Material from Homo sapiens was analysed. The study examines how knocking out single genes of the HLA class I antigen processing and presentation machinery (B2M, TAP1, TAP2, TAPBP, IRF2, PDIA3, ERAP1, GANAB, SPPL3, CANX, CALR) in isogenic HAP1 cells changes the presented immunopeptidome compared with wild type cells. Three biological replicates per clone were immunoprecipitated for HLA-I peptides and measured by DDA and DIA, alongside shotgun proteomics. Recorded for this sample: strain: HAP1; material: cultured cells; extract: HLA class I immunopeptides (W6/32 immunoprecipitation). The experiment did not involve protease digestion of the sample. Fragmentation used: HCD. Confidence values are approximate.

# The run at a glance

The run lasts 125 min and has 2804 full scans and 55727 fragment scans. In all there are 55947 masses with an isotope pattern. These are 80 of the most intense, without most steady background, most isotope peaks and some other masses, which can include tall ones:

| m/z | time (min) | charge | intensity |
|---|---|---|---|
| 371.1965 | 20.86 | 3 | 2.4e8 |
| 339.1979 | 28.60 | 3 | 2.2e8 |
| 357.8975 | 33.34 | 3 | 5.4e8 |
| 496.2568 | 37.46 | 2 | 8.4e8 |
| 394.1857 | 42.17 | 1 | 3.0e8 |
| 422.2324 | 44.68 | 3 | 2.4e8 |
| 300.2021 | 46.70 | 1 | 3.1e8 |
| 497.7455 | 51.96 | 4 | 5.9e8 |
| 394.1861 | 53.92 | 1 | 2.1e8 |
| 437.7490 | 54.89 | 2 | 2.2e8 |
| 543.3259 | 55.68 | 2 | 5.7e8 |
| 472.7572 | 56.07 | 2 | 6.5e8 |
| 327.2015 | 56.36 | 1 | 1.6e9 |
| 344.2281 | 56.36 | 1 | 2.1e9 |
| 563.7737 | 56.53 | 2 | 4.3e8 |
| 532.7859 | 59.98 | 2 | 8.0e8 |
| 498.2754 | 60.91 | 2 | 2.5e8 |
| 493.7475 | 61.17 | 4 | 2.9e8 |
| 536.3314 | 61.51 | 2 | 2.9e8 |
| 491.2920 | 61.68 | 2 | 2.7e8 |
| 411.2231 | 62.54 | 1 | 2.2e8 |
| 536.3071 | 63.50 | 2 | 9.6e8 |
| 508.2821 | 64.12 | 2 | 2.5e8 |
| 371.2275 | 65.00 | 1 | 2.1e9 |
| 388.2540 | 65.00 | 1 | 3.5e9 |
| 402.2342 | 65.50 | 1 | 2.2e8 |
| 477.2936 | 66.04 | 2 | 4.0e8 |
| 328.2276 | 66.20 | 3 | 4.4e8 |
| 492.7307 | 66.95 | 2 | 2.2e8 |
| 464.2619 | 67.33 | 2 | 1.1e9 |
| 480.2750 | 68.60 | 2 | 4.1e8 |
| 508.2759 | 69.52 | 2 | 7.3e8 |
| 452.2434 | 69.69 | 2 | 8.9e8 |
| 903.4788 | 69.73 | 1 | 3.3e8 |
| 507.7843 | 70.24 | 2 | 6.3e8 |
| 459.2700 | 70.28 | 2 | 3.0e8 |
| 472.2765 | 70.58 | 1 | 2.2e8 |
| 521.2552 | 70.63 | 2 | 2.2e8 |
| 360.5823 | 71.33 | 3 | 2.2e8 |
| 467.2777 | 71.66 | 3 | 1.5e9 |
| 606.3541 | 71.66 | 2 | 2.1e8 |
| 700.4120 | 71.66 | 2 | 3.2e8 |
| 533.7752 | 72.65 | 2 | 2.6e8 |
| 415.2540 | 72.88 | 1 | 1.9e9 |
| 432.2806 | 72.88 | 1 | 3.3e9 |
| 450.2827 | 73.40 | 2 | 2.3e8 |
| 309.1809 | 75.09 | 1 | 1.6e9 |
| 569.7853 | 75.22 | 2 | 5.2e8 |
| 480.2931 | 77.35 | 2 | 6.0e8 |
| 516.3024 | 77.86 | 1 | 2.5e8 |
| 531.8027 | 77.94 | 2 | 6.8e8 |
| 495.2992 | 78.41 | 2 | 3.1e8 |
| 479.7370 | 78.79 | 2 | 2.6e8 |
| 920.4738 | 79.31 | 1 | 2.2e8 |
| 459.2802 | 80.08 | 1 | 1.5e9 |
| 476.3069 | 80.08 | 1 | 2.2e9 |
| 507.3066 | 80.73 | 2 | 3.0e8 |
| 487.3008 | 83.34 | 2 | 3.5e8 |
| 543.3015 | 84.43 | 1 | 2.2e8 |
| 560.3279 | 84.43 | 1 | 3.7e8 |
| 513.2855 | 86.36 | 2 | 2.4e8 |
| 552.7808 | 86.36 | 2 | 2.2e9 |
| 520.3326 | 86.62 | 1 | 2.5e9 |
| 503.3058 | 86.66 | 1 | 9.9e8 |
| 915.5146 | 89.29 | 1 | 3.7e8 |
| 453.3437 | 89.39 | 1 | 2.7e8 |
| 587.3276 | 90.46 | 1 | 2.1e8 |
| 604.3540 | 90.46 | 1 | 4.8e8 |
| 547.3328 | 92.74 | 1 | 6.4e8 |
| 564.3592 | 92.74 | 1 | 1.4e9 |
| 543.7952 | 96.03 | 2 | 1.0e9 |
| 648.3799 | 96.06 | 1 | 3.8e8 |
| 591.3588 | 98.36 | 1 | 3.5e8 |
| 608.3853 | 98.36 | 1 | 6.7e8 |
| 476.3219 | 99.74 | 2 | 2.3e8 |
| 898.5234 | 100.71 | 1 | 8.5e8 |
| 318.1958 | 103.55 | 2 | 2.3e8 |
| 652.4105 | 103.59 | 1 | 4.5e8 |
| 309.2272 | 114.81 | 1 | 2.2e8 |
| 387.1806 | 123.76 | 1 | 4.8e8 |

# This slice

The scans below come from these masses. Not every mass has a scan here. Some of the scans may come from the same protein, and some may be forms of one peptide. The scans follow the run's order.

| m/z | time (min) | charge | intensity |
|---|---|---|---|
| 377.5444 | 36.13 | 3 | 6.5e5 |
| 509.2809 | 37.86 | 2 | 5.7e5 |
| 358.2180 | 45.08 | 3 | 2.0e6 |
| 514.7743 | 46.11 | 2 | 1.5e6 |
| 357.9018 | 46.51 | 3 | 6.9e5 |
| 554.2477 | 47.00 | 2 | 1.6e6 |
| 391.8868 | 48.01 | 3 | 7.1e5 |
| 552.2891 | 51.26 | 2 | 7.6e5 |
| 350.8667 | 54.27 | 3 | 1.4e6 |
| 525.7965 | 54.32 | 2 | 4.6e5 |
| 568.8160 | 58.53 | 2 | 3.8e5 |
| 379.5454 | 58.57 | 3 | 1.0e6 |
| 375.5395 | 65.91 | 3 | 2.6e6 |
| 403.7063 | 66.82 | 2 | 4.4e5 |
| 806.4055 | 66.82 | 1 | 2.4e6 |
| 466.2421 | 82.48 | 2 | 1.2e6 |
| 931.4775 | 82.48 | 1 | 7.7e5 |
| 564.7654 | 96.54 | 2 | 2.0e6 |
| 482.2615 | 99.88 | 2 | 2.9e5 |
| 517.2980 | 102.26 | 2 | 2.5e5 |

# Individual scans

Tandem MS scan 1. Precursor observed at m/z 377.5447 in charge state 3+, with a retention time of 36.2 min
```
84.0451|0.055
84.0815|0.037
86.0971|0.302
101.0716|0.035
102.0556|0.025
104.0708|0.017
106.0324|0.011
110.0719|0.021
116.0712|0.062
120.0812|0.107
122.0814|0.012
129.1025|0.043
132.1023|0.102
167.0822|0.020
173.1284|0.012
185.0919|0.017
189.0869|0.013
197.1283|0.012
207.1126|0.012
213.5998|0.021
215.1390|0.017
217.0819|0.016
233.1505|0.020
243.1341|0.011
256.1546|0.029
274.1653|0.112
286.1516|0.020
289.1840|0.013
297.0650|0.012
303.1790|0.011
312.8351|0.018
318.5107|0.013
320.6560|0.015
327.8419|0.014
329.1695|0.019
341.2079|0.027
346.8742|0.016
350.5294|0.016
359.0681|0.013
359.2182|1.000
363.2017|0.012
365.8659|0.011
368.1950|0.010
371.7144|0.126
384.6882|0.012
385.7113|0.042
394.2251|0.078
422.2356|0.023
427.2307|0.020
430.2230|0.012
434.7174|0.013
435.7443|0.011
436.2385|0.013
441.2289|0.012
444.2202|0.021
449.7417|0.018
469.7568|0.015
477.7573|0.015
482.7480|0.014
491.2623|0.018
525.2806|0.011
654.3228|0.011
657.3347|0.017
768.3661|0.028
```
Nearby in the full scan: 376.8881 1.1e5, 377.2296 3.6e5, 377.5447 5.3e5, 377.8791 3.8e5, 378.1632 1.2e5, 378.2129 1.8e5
Sequence: REKENIQTL (99%)
Peak annotations: {"Imm-E-H2O": 84.0451, "Imm-K-NH3": 84.0815, "Imm-L/I": 86.0971, "Imm-Q": 101.0716, "Imm-E": 102.0556, "y1+": 132.1023, "y2-H2O+": 215.1390, "y2+": 233.1505, "b2+": 286.1516, "b5-NH3++": 320.6560, "b5++": 329.1695, "b6++": 385.7113, "b7-NH3++": 441.2289, "b7++": 449.7417, "b8-H2O++": 491.2623, "b4-H2O+": 525.2806, "b5+": 657.3347}

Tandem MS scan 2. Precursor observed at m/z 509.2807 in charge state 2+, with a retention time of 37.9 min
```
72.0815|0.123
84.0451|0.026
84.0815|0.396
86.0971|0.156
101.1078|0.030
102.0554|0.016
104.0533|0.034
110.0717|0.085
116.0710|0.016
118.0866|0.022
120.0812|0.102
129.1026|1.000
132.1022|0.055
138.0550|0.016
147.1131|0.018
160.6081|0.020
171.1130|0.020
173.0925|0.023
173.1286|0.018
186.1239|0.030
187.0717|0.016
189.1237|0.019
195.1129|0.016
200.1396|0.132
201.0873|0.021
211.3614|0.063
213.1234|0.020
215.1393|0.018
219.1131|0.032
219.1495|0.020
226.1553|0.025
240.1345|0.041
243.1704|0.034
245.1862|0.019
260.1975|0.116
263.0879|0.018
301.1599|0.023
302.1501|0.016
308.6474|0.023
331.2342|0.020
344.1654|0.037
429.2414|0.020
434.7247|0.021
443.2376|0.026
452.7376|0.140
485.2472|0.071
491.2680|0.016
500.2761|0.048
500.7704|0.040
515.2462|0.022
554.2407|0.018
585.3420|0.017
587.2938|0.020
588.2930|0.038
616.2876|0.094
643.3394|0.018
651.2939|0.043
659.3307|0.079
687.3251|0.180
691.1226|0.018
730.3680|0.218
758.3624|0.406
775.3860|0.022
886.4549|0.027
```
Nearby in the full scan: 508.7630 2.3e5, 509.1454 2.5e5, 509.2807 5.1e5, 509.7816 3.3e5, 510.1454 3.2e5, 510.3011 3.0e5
Sequence: REAQMAAKL (99%)
Peak annotations: {"Imm-E-H2O": 84.0451, "Imm-K-NH3": 84.0815, "Imm-L/I": 86.0971, "Imm-K": 101.1078, "Imm-E": 102.0554, "Imm-M": 104.0533, "y1+": 132.1022, "y2-NH3+": 243.1704, "y2+": 260.1975, "b5++": 308.6474, "y3+": 331.2342, "b6++": 344.1654, "b8-H2O++": 434.7247, "b4+": 485.2472, "precursor-H2O++": 500.2761, "precursor-NH3++": 500.7704, "a5+": 588.2930, "b5+": 616.2876, "a6+": 659.3307, "b6+": 687.3251, "a7+": 730.3680, "b7+": 758.3624, "b8+": 886.4549}

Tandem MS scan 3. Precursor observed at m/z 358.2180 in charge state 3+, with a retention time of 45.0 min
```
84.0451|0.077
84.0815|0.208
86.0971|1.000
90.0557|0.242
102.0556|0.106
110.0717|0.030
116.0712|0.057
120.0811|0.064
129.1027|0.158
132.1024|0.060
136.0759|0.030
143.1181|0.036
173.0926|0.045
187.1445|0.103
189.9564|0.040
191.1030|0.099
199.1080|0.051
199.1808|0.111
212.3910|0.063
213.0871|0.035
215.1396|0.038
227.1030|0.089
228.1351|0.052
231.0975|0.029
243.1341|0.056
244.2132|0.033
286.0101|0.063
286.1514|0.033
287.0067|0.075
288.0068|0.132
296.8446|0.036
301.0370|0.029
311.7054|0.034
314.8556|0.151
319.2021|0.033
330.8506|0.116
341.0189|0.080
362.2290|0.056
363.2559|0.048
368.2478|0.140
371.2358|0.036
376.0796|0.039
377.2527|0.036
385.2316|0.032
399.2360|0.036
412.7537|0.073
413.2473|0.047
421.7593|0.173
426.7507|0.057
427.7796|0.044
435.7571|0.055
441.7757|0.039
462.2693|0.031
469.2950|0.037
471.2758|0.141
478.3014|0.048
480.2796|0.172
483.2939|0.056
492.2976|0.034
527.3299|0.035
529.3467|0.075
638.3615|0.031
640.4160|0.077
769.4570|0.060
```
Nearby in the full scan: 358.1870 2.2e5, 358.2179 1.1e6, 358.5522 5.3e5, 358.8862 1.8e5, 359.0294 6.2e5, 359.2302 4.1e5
Sequence: IKRELELTA (80%); or LLREKLETA (10%)
Peak annotations (top candidate): {"Imm-E-H2O": 84.0451, "Imm-K-NH3": 84.0815, "Imm-L/I": 86.0971, "y1+": 90.0557, "Imm-E": 102.0556, "y2-H2O+": 173.0926, "y2+": 191.1030, "b5-H2O++": 311.7054, "b6++": 385.2316, "int. REL": 399.2360, "b7++": 441.7757, "y8-H2O++": 471.2758, "y8++": 480.2796, "b8-H2O++": 483.2939, "b8++": 492.2976, "b4+": 527.3299, "b5+": 640.4160, "b6+": 769.4570}

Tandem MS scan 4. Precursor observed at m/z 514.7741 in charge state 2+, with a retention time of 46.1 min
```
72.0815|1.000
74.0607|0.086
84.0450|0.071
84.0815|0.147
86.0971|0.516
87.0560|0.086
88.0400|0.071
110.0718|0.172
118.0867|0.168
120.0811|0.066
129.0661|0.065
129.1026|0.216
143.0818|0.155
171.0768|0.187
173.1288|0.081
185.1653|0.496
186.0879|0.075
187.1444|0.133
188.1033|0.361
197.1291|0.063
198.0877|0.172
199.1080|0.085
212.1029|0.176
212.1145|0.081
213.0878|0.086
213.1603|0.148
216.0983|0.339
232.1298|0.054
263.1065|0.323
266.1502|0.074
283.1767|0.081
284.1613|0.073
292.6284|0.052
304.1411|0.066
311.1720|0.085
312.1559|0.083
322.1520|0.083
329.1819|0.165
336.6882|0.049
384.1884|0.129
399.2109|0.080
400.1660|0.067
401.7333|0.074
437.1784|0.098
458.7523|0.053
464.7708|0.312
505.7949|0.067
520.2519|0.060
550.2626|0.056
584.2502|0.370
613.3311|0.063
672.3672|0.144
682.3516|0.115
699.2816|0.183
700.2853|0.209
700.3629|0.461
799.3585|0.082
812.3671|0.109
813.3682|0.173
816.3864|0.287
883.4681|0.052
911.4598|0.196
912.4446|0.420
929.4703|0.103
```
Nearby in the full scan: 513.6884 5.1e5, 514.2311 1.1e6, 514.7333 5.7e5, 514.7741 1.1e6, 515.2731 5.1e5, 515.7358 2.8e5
Sequence: VLDRESPNV (99%)
Peak annotations: {"Imm-V": 72.0815, "Imm-E-H2O": 84.0450, "Imm-L/I": 86.0971, "Imm-N": 87.0560, "Imm-D": 88.0400, "y1+": 118.0867, "a2+": 185.1653, "int. PN": 212.1029, "b2+": 213.1603, "y2+": 232.1298, "y3-H2O+": 311.1720, "y3-NH3+": 312.1559, "y3+": 329.1819, "b7++": 399.2109, "b5+": 613.3311, "a6+": 672.3672, "b6-H2O+": 682.3516, "b6+": 700.3629, "y7-NH3+": 799.3585, "y7+": 816.3864, "a8+": 883.4681, "b8+": 911.4598, "y8-NH3+": 912.4446, "y8+": 929.4703}

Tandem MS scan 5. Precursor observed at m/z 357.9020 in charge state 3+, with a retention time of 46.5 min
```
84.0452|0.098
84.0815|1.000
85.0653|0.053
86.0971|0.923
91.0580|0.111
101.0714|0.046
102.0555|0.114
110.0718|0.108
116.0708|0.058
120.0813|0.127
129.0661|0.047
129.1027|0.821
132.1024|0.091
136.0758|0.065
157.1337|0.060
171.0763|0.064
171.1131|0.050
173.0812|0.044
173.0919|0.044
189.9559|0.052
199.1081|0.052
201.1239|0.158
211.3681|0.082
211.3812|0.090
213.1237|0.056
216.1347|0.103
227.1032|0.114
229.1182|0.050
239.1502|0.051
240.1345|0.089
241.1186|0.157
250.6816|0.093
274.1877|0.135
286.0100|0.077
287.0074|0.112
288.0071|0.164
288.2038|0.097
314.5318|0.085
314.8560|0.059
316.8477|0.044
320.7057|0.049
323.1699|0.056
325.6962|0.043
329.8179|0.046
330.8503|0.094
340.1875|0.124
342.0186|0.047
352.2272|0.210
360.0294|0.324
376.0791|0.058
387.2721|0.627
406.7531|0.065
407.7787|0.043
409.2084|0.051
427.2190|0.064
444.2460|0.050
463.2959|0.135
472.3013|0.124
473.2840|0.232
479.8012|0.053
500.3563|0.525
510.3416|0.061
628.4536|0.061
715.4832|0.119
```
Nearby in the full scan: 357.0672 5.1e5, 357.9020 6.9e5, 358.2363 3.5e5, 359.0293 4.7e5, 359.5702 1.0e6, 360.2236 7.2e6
Sequence: KEVSKLVRL (99%)
Peak annotations: {"Imm-E-H2O": 84.0452, "Imm-K-NH3": 84.0815, "Imm-L/I": 86.0971, "Imm-E": 102.0555, "y1+": 132.1024, "b2-H2O+": 240.1345, "b2-NH3+": 241.1186, "y4++": 250.6816, "y2+": 288.2038, "b3-NH3+": 340.1875, "precursor-NH3+++": 352.2272, "y3+": 387.2721, "y7++": 407.7787, "b4-NH3+": 427.2190, "b4+": 444.2460, "y8-H2O++": 463.2959, "y8++": 472.3013, "y4+": 500.3563, "y5+": 628.4536, "y6+": 715.4832}

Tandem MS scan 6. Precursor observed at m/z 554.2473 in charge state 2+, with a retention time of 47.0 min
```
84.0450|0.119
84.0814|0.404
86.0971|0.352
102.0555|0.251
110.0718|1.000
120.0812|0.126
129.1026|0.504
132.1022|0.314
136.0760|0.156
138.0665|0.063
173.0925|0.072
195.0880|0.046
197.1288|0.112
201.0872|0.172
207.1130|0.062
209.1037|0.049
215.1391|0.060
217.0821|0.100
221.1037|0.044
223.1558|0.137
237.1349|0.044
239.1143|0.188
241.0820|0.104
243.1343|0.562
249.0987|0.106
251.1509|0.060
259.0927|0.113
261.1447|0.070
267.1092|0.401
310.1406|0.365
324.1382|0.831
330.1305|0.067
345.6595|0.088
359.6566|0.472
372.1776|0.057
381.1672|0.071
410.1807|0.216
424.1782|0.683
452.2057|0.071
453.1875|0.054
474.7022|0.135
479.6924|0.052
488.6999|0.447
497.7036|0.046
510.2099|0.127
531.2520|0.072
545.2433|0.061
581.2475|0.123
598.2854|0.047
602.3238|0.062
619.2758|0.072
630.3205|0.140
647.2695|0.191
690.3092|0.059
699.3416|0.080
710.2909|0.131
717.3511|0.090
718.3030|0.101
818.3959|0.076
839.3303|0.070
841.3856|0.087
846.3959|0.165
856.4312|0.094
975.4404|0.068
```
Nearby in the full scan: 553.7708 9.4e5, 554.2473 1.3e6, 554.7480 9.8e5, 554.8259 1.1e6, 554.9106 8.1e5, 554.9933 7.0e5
Sequence: HEWGHAEEL (99%)
Peak annotations: {"Imm-E-H2O": 84.0450, "Imm-L/I": 86.0971, "Imm-E": 102.0555, "Imm-H": 110.0718, "y1+": 132.1022, "int. AE-CO": 173.0925, "int. GH": 195.0880, "int. AE": 201.0872, "int. HA": 209.1037, "a2+": 239.1143, "int. EE-H2O": 241.0820, "y2-H2O+": 243.1343, "b2-H2O+": 249.0987, "int. EE": 259.0927, "y2+": 261.1447, "b2+": 267.1092, "b5++": 324.1382, "int. AEE": 330.1305, "b6++": 359.6566, "y3-H2O+": 372.1776, "int. WGH": 381.1672, "b7++": 424.1782, "int. WGHA": 452.2057, "b3+": 453.1875, "b8-H2O++": 479.6924, "b8++": 488.6999, "b4+": 510.2099, "precursor-H2O++": 545.2433, "y5+": 598.2854, "a5+": 619.2758, "b5+": 647.2695, "a6+": 690.3092, "b6+": 718.3030, "y7+": 841.3856}

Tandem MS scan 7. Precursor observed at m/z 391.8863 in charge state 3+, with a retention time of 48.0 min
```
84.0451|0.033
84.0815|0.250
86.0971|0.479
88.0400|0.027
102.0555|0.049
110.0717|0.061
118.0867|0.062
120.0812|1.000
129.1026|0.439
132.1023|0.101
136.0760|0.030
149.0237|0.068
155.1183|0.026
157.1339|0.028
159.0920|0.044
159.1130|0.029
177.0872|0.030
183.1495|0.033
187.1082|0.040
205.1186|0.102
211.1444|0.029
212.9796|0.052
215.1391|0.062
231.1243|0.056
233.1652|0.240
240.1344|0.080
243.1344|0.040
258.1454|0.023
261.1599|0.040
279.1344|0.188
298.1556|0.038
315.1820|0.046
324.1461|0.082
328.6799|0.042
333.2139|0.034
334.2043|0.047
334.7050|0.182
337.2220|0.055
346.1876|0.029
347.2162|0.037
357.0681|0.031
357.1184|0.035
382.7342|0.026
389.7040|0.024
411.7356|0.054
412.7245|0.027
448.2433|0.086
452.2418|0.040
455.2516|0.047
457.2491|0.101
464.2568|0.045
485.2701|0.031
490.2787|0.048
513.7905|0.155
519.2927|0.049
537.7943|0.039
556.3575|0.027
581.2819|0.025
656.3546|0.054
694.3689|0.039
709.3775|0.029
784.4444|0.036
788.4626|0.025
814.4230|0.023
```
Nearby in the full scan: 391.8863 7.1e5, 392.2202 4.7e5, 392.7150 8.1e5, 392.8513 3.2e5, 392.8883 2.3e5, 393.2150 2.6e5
Sequence: FLEKHWKSV (99%)
Peak annotations: {"Imm-E-H2O": 84.0451, "Imm-K-NH3": 84.0815, "Imm-L/I": 86.0971, "Imm-E": 102.0555, "Imm-H": 110.0717, "y1+": 118.0867, "Imm-F": 120.0812, "Imm-W": 159.0920, "y2-H2O+": 187.1082, "y2+": 205.1186, "int. LE-CO": 215.1391, "a2+": 233.1652, "int. EK-H2O": 240.1344, "int. LE": 243.1344, "int. EK": 258.1454, "b2+": 261.1599, "int. WK": 315.1820, "int. HW": 324.1461, "y5++": 328.6799, "y3+": 333.2139, "y7-H2O++": 448.2433, "int. KHW": 452.2418, "y7++": 457.2491, "b7++": 485.2701, "y8++": 513.7905, "y4+": 519.2927, "int. EKHW": 581.2819, "y5+": 656.3546, "y6+": 784.4444}

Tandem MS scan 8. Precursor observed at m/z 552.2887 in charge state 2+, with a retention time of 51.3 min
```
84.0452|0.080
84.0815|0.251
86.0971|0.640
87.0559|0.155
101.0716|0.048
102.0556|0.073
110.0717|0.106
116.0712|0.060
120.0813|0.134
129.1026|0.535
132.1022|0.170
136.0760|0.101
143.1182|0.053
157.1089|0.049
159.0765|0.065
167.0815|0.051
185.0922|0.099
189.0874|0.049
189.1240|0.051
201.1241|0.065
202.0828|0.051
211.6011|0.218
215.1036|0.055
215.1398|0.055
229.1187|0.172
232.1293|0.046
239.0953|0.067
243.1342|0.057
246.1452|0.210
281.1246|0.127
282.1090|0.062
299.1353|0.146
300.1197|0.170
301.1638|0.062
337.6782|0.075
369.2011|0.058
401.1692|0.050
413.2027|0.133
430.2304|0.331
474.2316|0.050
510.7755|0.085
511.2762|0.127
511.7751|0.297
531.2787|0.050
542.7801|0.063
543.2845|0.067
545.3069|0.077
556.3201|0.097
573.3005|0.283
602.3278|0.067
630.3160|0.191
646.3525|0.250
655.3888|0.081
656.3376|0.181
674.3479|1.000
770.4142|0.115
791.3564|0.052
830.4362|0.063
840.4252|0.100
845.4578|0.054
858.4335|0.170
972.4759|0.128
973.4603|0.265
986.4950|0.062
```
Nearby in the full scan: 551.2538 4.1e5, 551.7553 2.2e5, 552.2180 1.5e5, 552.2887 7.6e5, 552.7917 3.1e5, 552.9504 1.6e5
Sequence: RETSVTPSNL (98%)
Peak annotations: {"Imm-E-H2O": 84.0452, "Imm-L/I": 86.0971, "Imm-N": 87.0559, "Imm-E": 102.0556, "y1+": 132.1022, "int. PS-H2O": 167.0815, "int. PS": 185.0922, "int. TS": 189.0874, "int. VT": 201.1241, "int. SN": 202.0828, "y2-NH3+": 229.1187, "y2+": 246.1452, "int. PSN-H2O": 281.1246, "int. PSN": 299.1353, "b6++": 337.6782, "y4-NH3+": 413.2027, "y4+": 430.2304, "b4+": 474.2316, "y5+": 531.2787, "precursor-H2O++": 543.2845, "a5+": 545.3069, "b5+": 573.3005, "a6+": 646.3525, "b6-H2O+": 656.3376, "b6+": 674.3479, "a8+": 830.4362, "b8-H2O+": 840.4252, "b8+": 858.4335, "b9+": 972.4759}

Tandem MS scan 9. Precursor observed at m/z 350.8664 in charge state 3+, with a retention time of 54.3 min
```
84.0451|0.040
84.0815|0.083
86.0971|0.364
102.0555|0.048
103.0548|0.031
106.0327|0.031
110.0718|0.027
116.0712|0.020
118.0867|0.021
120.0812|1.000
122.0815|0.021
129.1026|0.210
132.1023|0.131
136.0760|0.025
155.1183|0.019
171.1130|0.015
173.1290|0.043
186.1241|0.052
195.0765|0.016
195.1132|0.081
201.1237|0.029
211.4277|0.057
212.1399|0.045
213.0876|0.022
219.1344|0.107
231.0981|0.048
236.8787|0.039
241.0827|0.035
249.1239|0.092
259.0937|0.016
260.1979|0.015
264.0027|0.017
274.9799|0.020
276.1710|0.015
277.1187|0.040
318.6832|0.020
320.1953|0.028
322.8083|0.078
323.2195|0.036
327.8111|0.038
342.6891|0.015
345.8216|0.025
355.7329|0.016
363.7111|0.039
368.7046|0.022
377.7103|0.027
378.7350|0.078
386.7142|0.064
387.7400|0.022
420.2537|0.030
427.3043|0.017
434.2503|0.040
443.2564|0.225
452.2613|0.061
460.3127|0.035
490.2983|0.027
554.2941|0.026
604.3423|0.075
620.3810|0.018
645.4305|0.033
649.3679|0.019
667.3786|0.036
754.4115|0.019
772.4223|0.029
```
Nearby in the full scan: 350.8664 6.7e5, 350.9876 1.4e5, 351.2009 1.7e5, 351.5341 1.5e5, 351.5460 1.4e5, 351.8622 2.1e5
Sequence: FEEGKKISL (99%)
Peak annotations: {"Imm-E-H2O": 84.0451, "Imm-K-NH3": 84.0815, "Imm-L/I": 86.0971, "Imm-E": 102.0555, "Imm-F": 120.0812, "y1+": 132.1023, "int. GK": 186.1241, "y2-H2O+": 201.1237, "y2+": 219.1344, "int. EE-CO": 231.0981, "int. EE-H2O": 241.0827, "a2+": 249.1239, "int. EE": 259.0937, "b2+": 277.1187, "y6++": 323.2195, "y7-H2O++": 378.7350, "y7++": 387.7400, "int. GKKI": 427.3043, "y8-H2O++": 443.2564, "y8++": 452.2613, "y4+": 460.3127, "y6+": 645.4305}

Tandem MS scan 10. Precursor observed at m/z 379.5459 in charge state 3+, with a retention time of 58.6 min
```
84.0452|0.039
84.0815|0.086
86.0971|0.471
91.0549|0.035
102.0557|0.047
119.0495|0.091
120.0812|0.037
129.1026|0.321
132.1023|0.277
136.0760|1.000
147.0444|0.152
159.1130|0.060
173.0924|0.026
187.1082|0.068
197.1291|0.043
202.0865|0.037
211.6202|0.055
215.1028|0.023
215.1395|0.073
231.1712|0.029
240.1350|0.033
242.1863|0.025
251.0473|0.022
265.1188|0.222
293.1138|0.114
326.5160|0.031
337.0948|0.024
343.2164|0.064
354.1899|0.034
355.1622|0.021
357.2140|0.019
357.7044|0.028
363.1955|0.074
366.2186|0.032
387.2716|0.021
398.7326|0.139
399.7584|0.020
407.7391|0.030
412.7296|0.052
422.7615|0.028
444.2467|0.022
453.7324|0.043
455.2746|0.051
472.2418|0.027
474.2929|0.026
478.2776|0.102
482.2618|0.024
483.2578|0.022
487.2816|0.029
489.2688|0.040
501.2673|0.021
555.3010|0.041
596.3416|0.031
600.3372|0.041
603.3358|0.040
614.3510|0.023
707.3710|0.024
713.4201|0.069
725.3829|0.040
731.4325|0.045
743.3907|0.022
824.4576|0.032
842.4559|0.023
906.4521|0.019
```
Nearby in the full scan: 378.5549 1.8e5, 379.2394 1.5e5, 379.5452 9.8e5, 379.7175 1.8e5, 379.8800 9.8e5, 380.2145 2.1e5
Sequence: YELKEKDVL (99%)
Peak annotations: {"Imm-E-H2O": 84.0452, "Imm-K-NH3": 84.0815, "Imm-L/I": 86.0971, "Imm-E": 102.0557, "y1+": 132.1023, "Imm-Y": 136.0760, "int. DV-CO": 187.1082, "int. DV": 215.1028, "y2+": 231.1712, "int. LK": 242.1863, "a2+": 265.1188, "b2+": 293.1138, "y6-H2O++": 357.2140, "y6-NH3++": 357.7044, "y6++": 366.2186, "y7++": 422.7615, "b7++": 453.7324, "int. EKDV": 472.2418, "y4+": 474.2929, "y8-H2O++": 478.2776, "y8++": 487.2816, "int. KEKD": 501.2673, "y5+": 603.3358, "y6-H2O+": 713.4201, "y6+": 731.4325, "b7+": 906.4521}

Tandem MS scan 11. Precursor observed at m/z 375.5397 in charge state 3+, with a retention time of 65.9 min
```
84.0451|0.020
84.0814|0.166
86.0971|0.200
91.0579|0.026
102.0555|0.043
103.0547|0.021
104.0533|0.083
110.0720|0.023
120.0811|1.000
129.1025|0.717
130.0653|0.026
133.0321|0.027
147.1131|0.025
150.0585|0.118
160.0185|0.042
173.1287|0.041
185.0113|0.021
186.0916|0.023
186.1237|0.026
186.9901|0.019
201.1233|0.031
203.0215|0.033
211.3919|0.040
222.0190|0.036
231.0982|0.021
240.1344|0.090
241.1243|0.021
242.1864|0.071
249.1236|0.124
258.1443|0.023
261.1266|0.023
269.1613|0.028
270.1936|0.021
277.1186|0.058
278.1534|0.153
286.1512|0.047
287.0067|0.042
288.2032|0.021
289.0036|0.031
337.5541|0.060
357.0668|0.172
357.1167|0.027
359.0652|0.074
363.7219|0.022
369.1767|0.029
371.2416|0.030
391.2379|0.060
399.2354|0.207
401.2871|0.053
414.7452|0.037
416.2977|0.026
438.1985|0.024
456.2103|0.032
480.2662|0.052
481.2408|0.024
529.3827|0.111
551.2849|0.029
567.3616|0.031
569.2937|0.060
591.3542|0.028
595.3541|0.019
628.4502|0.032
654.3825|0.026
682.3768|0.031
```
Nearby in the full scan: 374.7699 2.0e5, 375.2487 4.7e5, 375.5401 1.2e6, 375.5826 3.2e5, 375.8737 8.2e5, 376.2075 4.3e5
Sequence: FEEKSIIKM (99%)
Peak annotations: {"Imm-E-H2O": 84.0451, "Imm-K-NH3": 84.0814, "Imm-L/I": 86.0971, "Imm-E": 102.0555, "Imm-M": 104.0533, "Imm-F": 120.0811, "y1+": 150.0585, "a2+": 249.1236, "y2-NH3+": 261.1266, "b2+": 277.1186, "y2+": 278.1534, "y3+": 391.2379, "y8-H2O++": 480.2662, "y5+": 591.3542}

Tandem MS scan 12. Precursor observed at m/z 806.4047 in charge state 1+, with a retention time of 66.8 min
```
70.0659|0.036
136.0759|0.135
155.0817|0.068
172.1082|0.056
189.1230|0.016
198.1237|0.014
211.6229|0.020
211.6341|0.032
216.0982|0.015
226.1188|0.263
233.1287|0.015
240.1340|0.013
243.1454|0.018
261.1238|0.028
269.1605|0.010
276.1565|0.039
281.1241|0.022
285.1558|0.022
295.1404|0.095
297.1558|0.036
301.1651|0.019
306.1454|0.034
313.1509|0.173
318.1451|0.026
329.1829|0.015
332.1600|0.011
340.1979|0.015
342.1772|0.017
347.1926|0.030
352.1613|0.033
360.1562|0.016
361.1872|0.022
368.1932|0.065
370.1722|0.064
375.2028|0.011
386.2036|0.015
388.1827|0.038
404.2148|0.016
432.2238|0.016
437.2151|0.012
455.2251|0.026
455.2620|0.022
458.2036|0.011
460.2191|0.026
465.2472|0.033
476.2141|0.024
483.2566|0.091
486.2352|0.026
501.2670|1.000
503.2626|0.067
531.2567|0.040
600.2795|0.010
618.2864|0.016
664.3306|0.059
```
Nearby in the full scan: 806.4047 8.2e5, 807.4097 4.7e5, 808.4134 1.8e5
Sequence: AAYPGASGL (99%)
Peak annotations: {"Imm-P": 70.0659, "Imm-Y": 136.0759, "int. PG": 155.0817, "y2+": 189.1230, "int. GAS": 216.0982, "int. PGA": 226.1188, "int. YP-CO": 233.1287, "int. YP": 261.1238, "y3+": 276.1565, "b3+": 306.1454, "int. PGAS": 313.1509, "int. YPG": 318.1451, "y4-H2O+": 329.1829, "int. AYP": 332.1600, "y4+": 347.1926, "int. PGASG": 370.1722, "y5-H2O+": 386.2036, "y5+": 404.2148, "a5+": 432.2238, "b5+": 460.2191, "y6-H2O+": 483.2566, "y6+": 501.2670, "a6+": 503.2626, "b6+": 531.2567, "b7-H2O+": 600.2795, "b7+": 618.2864, "y7+": 664.3306}

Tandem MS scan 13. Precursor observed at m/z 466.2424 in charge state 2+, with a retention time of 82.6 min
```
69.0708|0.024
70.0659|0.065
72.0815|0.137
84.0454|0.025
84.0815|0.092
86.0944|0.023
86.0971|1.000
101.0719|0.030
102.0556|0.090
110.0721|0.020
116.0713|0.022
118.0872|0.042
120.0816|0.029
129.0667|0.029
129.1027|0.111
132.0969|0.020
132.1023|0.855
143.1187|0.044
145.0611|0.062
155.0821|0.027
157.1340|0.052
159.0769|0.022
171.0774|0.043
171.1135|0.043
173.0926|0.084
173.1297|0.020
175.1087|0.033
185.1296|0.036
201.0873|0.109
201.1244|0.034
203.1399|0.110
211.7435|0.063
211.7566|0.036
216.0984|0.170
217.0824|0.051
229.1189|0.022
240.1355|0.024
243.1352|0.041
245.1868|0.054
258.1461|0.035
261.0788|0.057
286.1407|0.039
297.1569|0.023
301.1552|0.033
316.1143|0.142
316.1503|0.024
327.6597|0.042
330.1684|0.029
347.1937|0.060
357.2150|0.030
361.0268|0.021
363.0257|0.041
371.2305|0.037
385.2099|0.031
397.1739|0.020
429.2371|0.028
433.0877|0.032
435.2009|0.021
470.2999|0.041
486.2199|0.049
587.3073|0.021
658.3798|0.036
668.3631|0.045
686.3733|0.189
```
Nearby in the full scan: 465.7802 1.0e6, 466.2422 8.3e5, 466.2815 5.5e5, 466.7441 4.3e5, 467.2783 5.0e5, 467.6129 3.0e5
Sequence: AEDLGVSGAL (98%)
Peak annotations: {"Imm-V": 72.0815, "Imm-E-H2O": 84.0454, "Imm-L/I": 86.0971, "int. GA-CO": 101.0719, "Imm-E": 102.0556, "int. GA": 129.0667, "y1+": 132.1023, "int. LG-CO": 143.1187, "int. SG": 145.0611, "int. LG": 171.1135, "a2+": 173.0926, "y2-H2O+": 185.1296, "b2+": 201.0873, "int. DL-CO": 201.1244, "y2+": 203.1399, "int. SGA": 216.0984, "int. DL": 229.1189, "int. DLG": 286.1407, "b3+": 316.1143, "y4+": 347.1937, "int. LGVS": 357.2150, "int. DLGV": 385.2099, "b5+": 486.2199}

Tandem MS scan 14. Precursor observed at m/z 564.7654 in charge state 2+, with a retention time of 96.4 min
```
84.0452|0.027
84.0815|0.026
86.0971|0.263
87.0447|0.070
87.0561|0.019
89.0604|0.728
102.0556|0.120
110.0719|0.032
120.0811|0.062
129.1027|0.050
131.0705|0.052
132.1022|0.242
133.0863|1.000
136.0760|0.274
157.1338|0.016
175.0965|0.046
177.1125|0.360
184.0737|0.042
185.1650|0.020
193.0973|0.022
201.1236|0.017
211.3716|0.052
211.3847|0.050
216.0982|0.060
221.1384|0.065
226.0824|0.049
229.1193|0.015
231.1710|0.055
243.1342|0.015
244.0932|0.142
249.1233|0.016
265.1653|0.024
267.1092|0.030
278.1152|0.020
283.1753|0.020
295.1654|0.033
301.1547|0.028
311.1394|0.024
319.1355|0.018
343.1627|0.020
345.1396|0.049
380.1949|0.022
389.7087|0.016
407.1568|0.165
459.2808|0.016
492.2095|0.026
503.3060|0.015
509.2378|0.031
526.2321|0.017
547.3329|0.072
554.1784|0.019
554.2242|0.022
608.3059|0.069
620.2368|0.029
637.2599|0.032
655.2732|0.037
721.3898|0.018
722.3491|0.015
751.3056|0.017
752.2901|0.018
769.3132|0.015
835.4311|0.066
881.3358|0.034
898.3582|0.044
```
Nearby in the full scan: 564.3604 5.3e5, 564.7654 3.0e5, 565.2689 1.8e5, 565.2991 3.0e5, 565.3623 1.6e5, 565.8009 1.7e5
Sequence: NEYFTNEVL (99%)
Peak annotations: {"Imm-E-H2O": 84.0452, "Imm-L/I": 86.0971, "a1+": 87.0561, "Imm-E": 102.0556, "Imm-F": 120.0811, "y1+": 132.1022, "Imm-Y": 136.0760, "a2+": 216.0982, "b2-H2O+": 226.0824, "y2+": 231.1710, "b2+": 244.0932, "int. NEV": 343.1627, "int. TNE": 345.1396, "b3+": 407.1568, "int. FTNE": 492.2095, "a4+": 526.2321, "b4+": 554.2242, "b5-H2O+": 637.2599, "b5+": 655.2732, "b6-H2O+": 751.3056, "b6-NH3+": 752.2901, "b6+": 769.3132, "b7-NH3+": 881.3358, "b7+": 898.3582}
Probably co-isolated: HEIEVIGGYL/2 at m/z 565.30, with b2+ 267.1092, y2+ 295.1654, b3+ 380.1949, b4+ 509.2378, b5+ 608.3059, b6+ 721.3898, b8+ 835.4311

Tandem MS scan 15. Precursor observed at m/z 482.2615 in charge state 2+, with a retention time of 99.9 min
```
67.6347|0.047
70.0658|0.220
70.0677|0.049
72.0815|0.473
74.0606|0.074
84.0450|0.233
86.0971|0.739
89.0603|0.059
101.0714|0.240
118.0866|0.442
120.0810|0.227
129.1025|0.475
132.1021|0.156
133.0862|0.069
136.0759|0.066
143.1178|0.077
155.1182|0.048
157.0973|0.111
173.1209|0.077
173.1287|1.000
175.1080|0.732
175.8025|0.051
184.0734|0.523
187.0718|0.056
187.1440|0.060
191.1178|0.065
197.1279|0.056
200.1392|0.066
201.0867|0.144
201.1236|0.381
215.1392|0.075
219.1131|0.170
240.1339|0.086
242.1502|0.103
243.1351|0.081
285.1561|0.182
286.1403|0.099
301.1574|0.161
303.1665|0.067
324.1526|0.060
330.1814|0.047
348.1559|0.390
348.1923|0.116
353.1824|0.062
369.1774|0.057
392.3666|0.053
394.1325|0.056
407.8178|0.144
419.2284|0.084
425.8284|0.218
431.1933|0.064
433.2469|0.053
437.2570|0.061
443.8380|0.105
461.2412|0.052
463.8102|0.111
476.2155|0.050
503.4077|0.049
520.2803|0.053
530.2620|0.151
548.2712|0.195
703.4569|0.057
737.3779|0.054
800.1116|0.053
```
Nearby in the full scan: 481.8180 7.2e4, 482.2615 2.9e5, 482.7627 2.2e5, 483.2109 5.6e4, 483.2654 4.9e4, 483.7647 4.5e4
Sequence: TVFAEIQGV (99%)
Peak annotations: {"Imm-V": 72.0815, "a1+": 74.0606, "Imm-E-H2O": 84.0450, "Imm-L/I": 86.0971, "Imm-Q": 101.0714, "y1+": 118.0866, "Imm-F": 120.0810, "y2-H2O+": 157.0973, "a2+": 173.1287, "y2+": 175.1080, "int. FA-CO": 191.1178, "int. AE": 201.0867, "b2+": 201.1236, "int. EI-CO": 215.1392, "int. FA": 219.1131, "int. IQ": 242.1502, "int. EI": 243.1351, "y3-H2O+": 285.1561, "y3-NH3+": 286.1403, "y3+": 303.1665, "b3-H2O+": 330.1814, "int. FAE": 348.1559, "b3+": 348.1923, "b4+": 419.2284, "int. FAEI": 461.2412, "a5+": 520.2803, "b5-H2O+": 530.2620, "b5+": 548.2712}

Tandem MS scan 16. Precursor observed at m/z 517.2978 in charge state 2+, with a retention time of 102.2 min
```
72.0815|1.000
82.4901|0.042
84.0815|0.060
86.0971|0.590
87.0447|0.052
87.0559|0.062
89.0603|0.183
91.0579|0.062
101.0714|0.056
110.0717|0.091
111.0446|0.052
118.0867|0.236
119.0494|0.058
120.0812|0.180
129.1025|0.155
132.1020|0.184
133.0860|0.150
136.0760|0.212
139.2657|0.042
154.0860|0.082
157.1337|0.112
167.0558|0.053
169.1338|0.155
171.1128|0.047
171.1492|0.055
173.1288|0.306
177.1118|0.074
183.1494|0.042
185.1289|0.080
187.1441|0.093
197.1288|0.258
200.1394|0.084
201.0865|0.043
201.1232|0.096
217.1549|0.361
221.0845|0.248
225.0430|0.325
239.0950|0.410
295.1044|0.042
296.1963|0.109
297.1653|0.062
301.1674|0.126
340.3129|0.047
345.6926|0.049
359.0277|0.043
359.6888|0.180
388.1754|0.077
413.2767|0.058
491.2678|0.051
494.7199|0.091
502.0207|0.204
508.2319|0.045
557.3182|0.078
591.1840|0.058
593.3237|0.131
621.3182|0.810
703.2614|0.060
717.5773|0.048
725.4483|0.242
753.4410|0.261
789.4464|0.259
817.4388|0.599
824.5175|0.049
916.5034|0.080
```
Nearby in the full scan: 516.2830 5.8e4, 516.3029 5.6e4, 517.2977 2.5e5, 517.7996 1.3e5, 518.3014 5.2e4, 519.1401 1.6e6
Sequence: RM(ox)FGIPVVV (85%)
Peak annotations: {"Imm-V": 72.0815, "Imm-L/I": 86.0971, "y1+": 118.0867, "Imm-F": 120.0812, "int. PV-CO": 169.1338, "int. GI": 171.1128, "int. PV": 197.1288, "y2+": 217.1549, "int. PVV": 296.1963, "b6++": 359.6888, "y4+": 413.2767, "b4+": 508.2319, "b5-CH4SO+": 557.3182, "a5+": 593.3237, "b5+": 621.3182, "b7-CH4SO+": 753.4410, "a7+": 789.4464, "b7+": 817.4388, "b8+": 916.5034}

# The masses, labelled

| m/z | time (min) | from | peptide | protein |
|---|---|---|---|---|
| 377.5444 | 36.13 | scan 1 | REKENIQTL | RAI14 |
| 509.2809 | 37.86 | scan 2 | REAQMAAKL | STMN1 |
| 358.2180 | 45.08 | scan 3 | IKRELELTA (uncertain) | - |
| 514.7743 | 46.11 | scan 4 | VLDRESPNV | CDH2 |
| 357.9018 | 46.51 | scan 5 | KEVSKLVRL | ARHGEF26 |
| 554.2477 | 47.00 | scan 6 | HEWGHAEEL | CARD10 |
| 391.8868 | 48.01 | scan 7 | FLEKHWKSV | AP3M1 (or a close relative) |
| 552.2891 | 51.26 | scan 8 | RETSVTPSNL | GORASP2 |
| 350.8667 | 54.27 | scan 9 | FEEGKKISL | GORASP2 |
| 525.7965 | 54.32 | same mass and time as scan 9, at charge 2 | FEEGKKISL | GORASP2 |
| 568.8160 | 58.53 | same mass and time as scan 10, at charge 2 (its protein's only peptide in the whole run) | YELKEKDVL | SNIP1 (rests on one peptide) |
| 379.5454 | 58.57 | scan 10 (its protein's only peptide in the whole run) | YELKEKDVL | SNIP1 (rests on one peptide) |
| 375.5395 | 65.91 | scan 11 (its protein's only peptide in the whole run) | FEEKSIIKM | SCP2 (rests on one peptide) |
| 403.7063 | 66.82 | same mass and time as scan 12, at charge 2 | AAYPGASGL | ZNF703 |
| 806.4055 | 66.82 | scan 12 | AAYPGASGL | ZNF703 |
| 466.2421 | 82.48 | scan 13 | AEDLGVSGAL | MTHFD1 |
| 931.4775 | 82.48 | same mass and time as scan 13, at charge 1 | AEDLGVSGAL | MTHFD1 |
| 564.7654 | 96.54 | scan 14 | NEYFTNEVL | NAP1L1 |
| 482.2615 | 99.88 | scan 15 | TVFAEIQGV | AP3M1 |
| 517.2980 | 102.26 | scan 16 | RM(ox)FGIPVVV | MTHFD1 |

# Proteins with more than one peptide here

- Scans 7 and 15: 2 peptides of AP-3 complex subunit mu-1 (AP3M1, Q9Y2T2). These scans cover residues 15-23 and 197-205 of its 418 residues. 1 of the peptides could also come from a close relative.
- Scans 8 and 9: 2 peptides of Golgi reassembly-stacking protein 2 (GORASP2, Q9H8Y8). These scans cover residues 80-89 and 207-215 of its 452 residues.
- Scans 13 and 16: 2 peptides of C-1-tetrahydrofolate synthase, cytoplasmic (MTHFD1, P11586). These scans cover residues 602-611 and 746-754 of its 935 residues.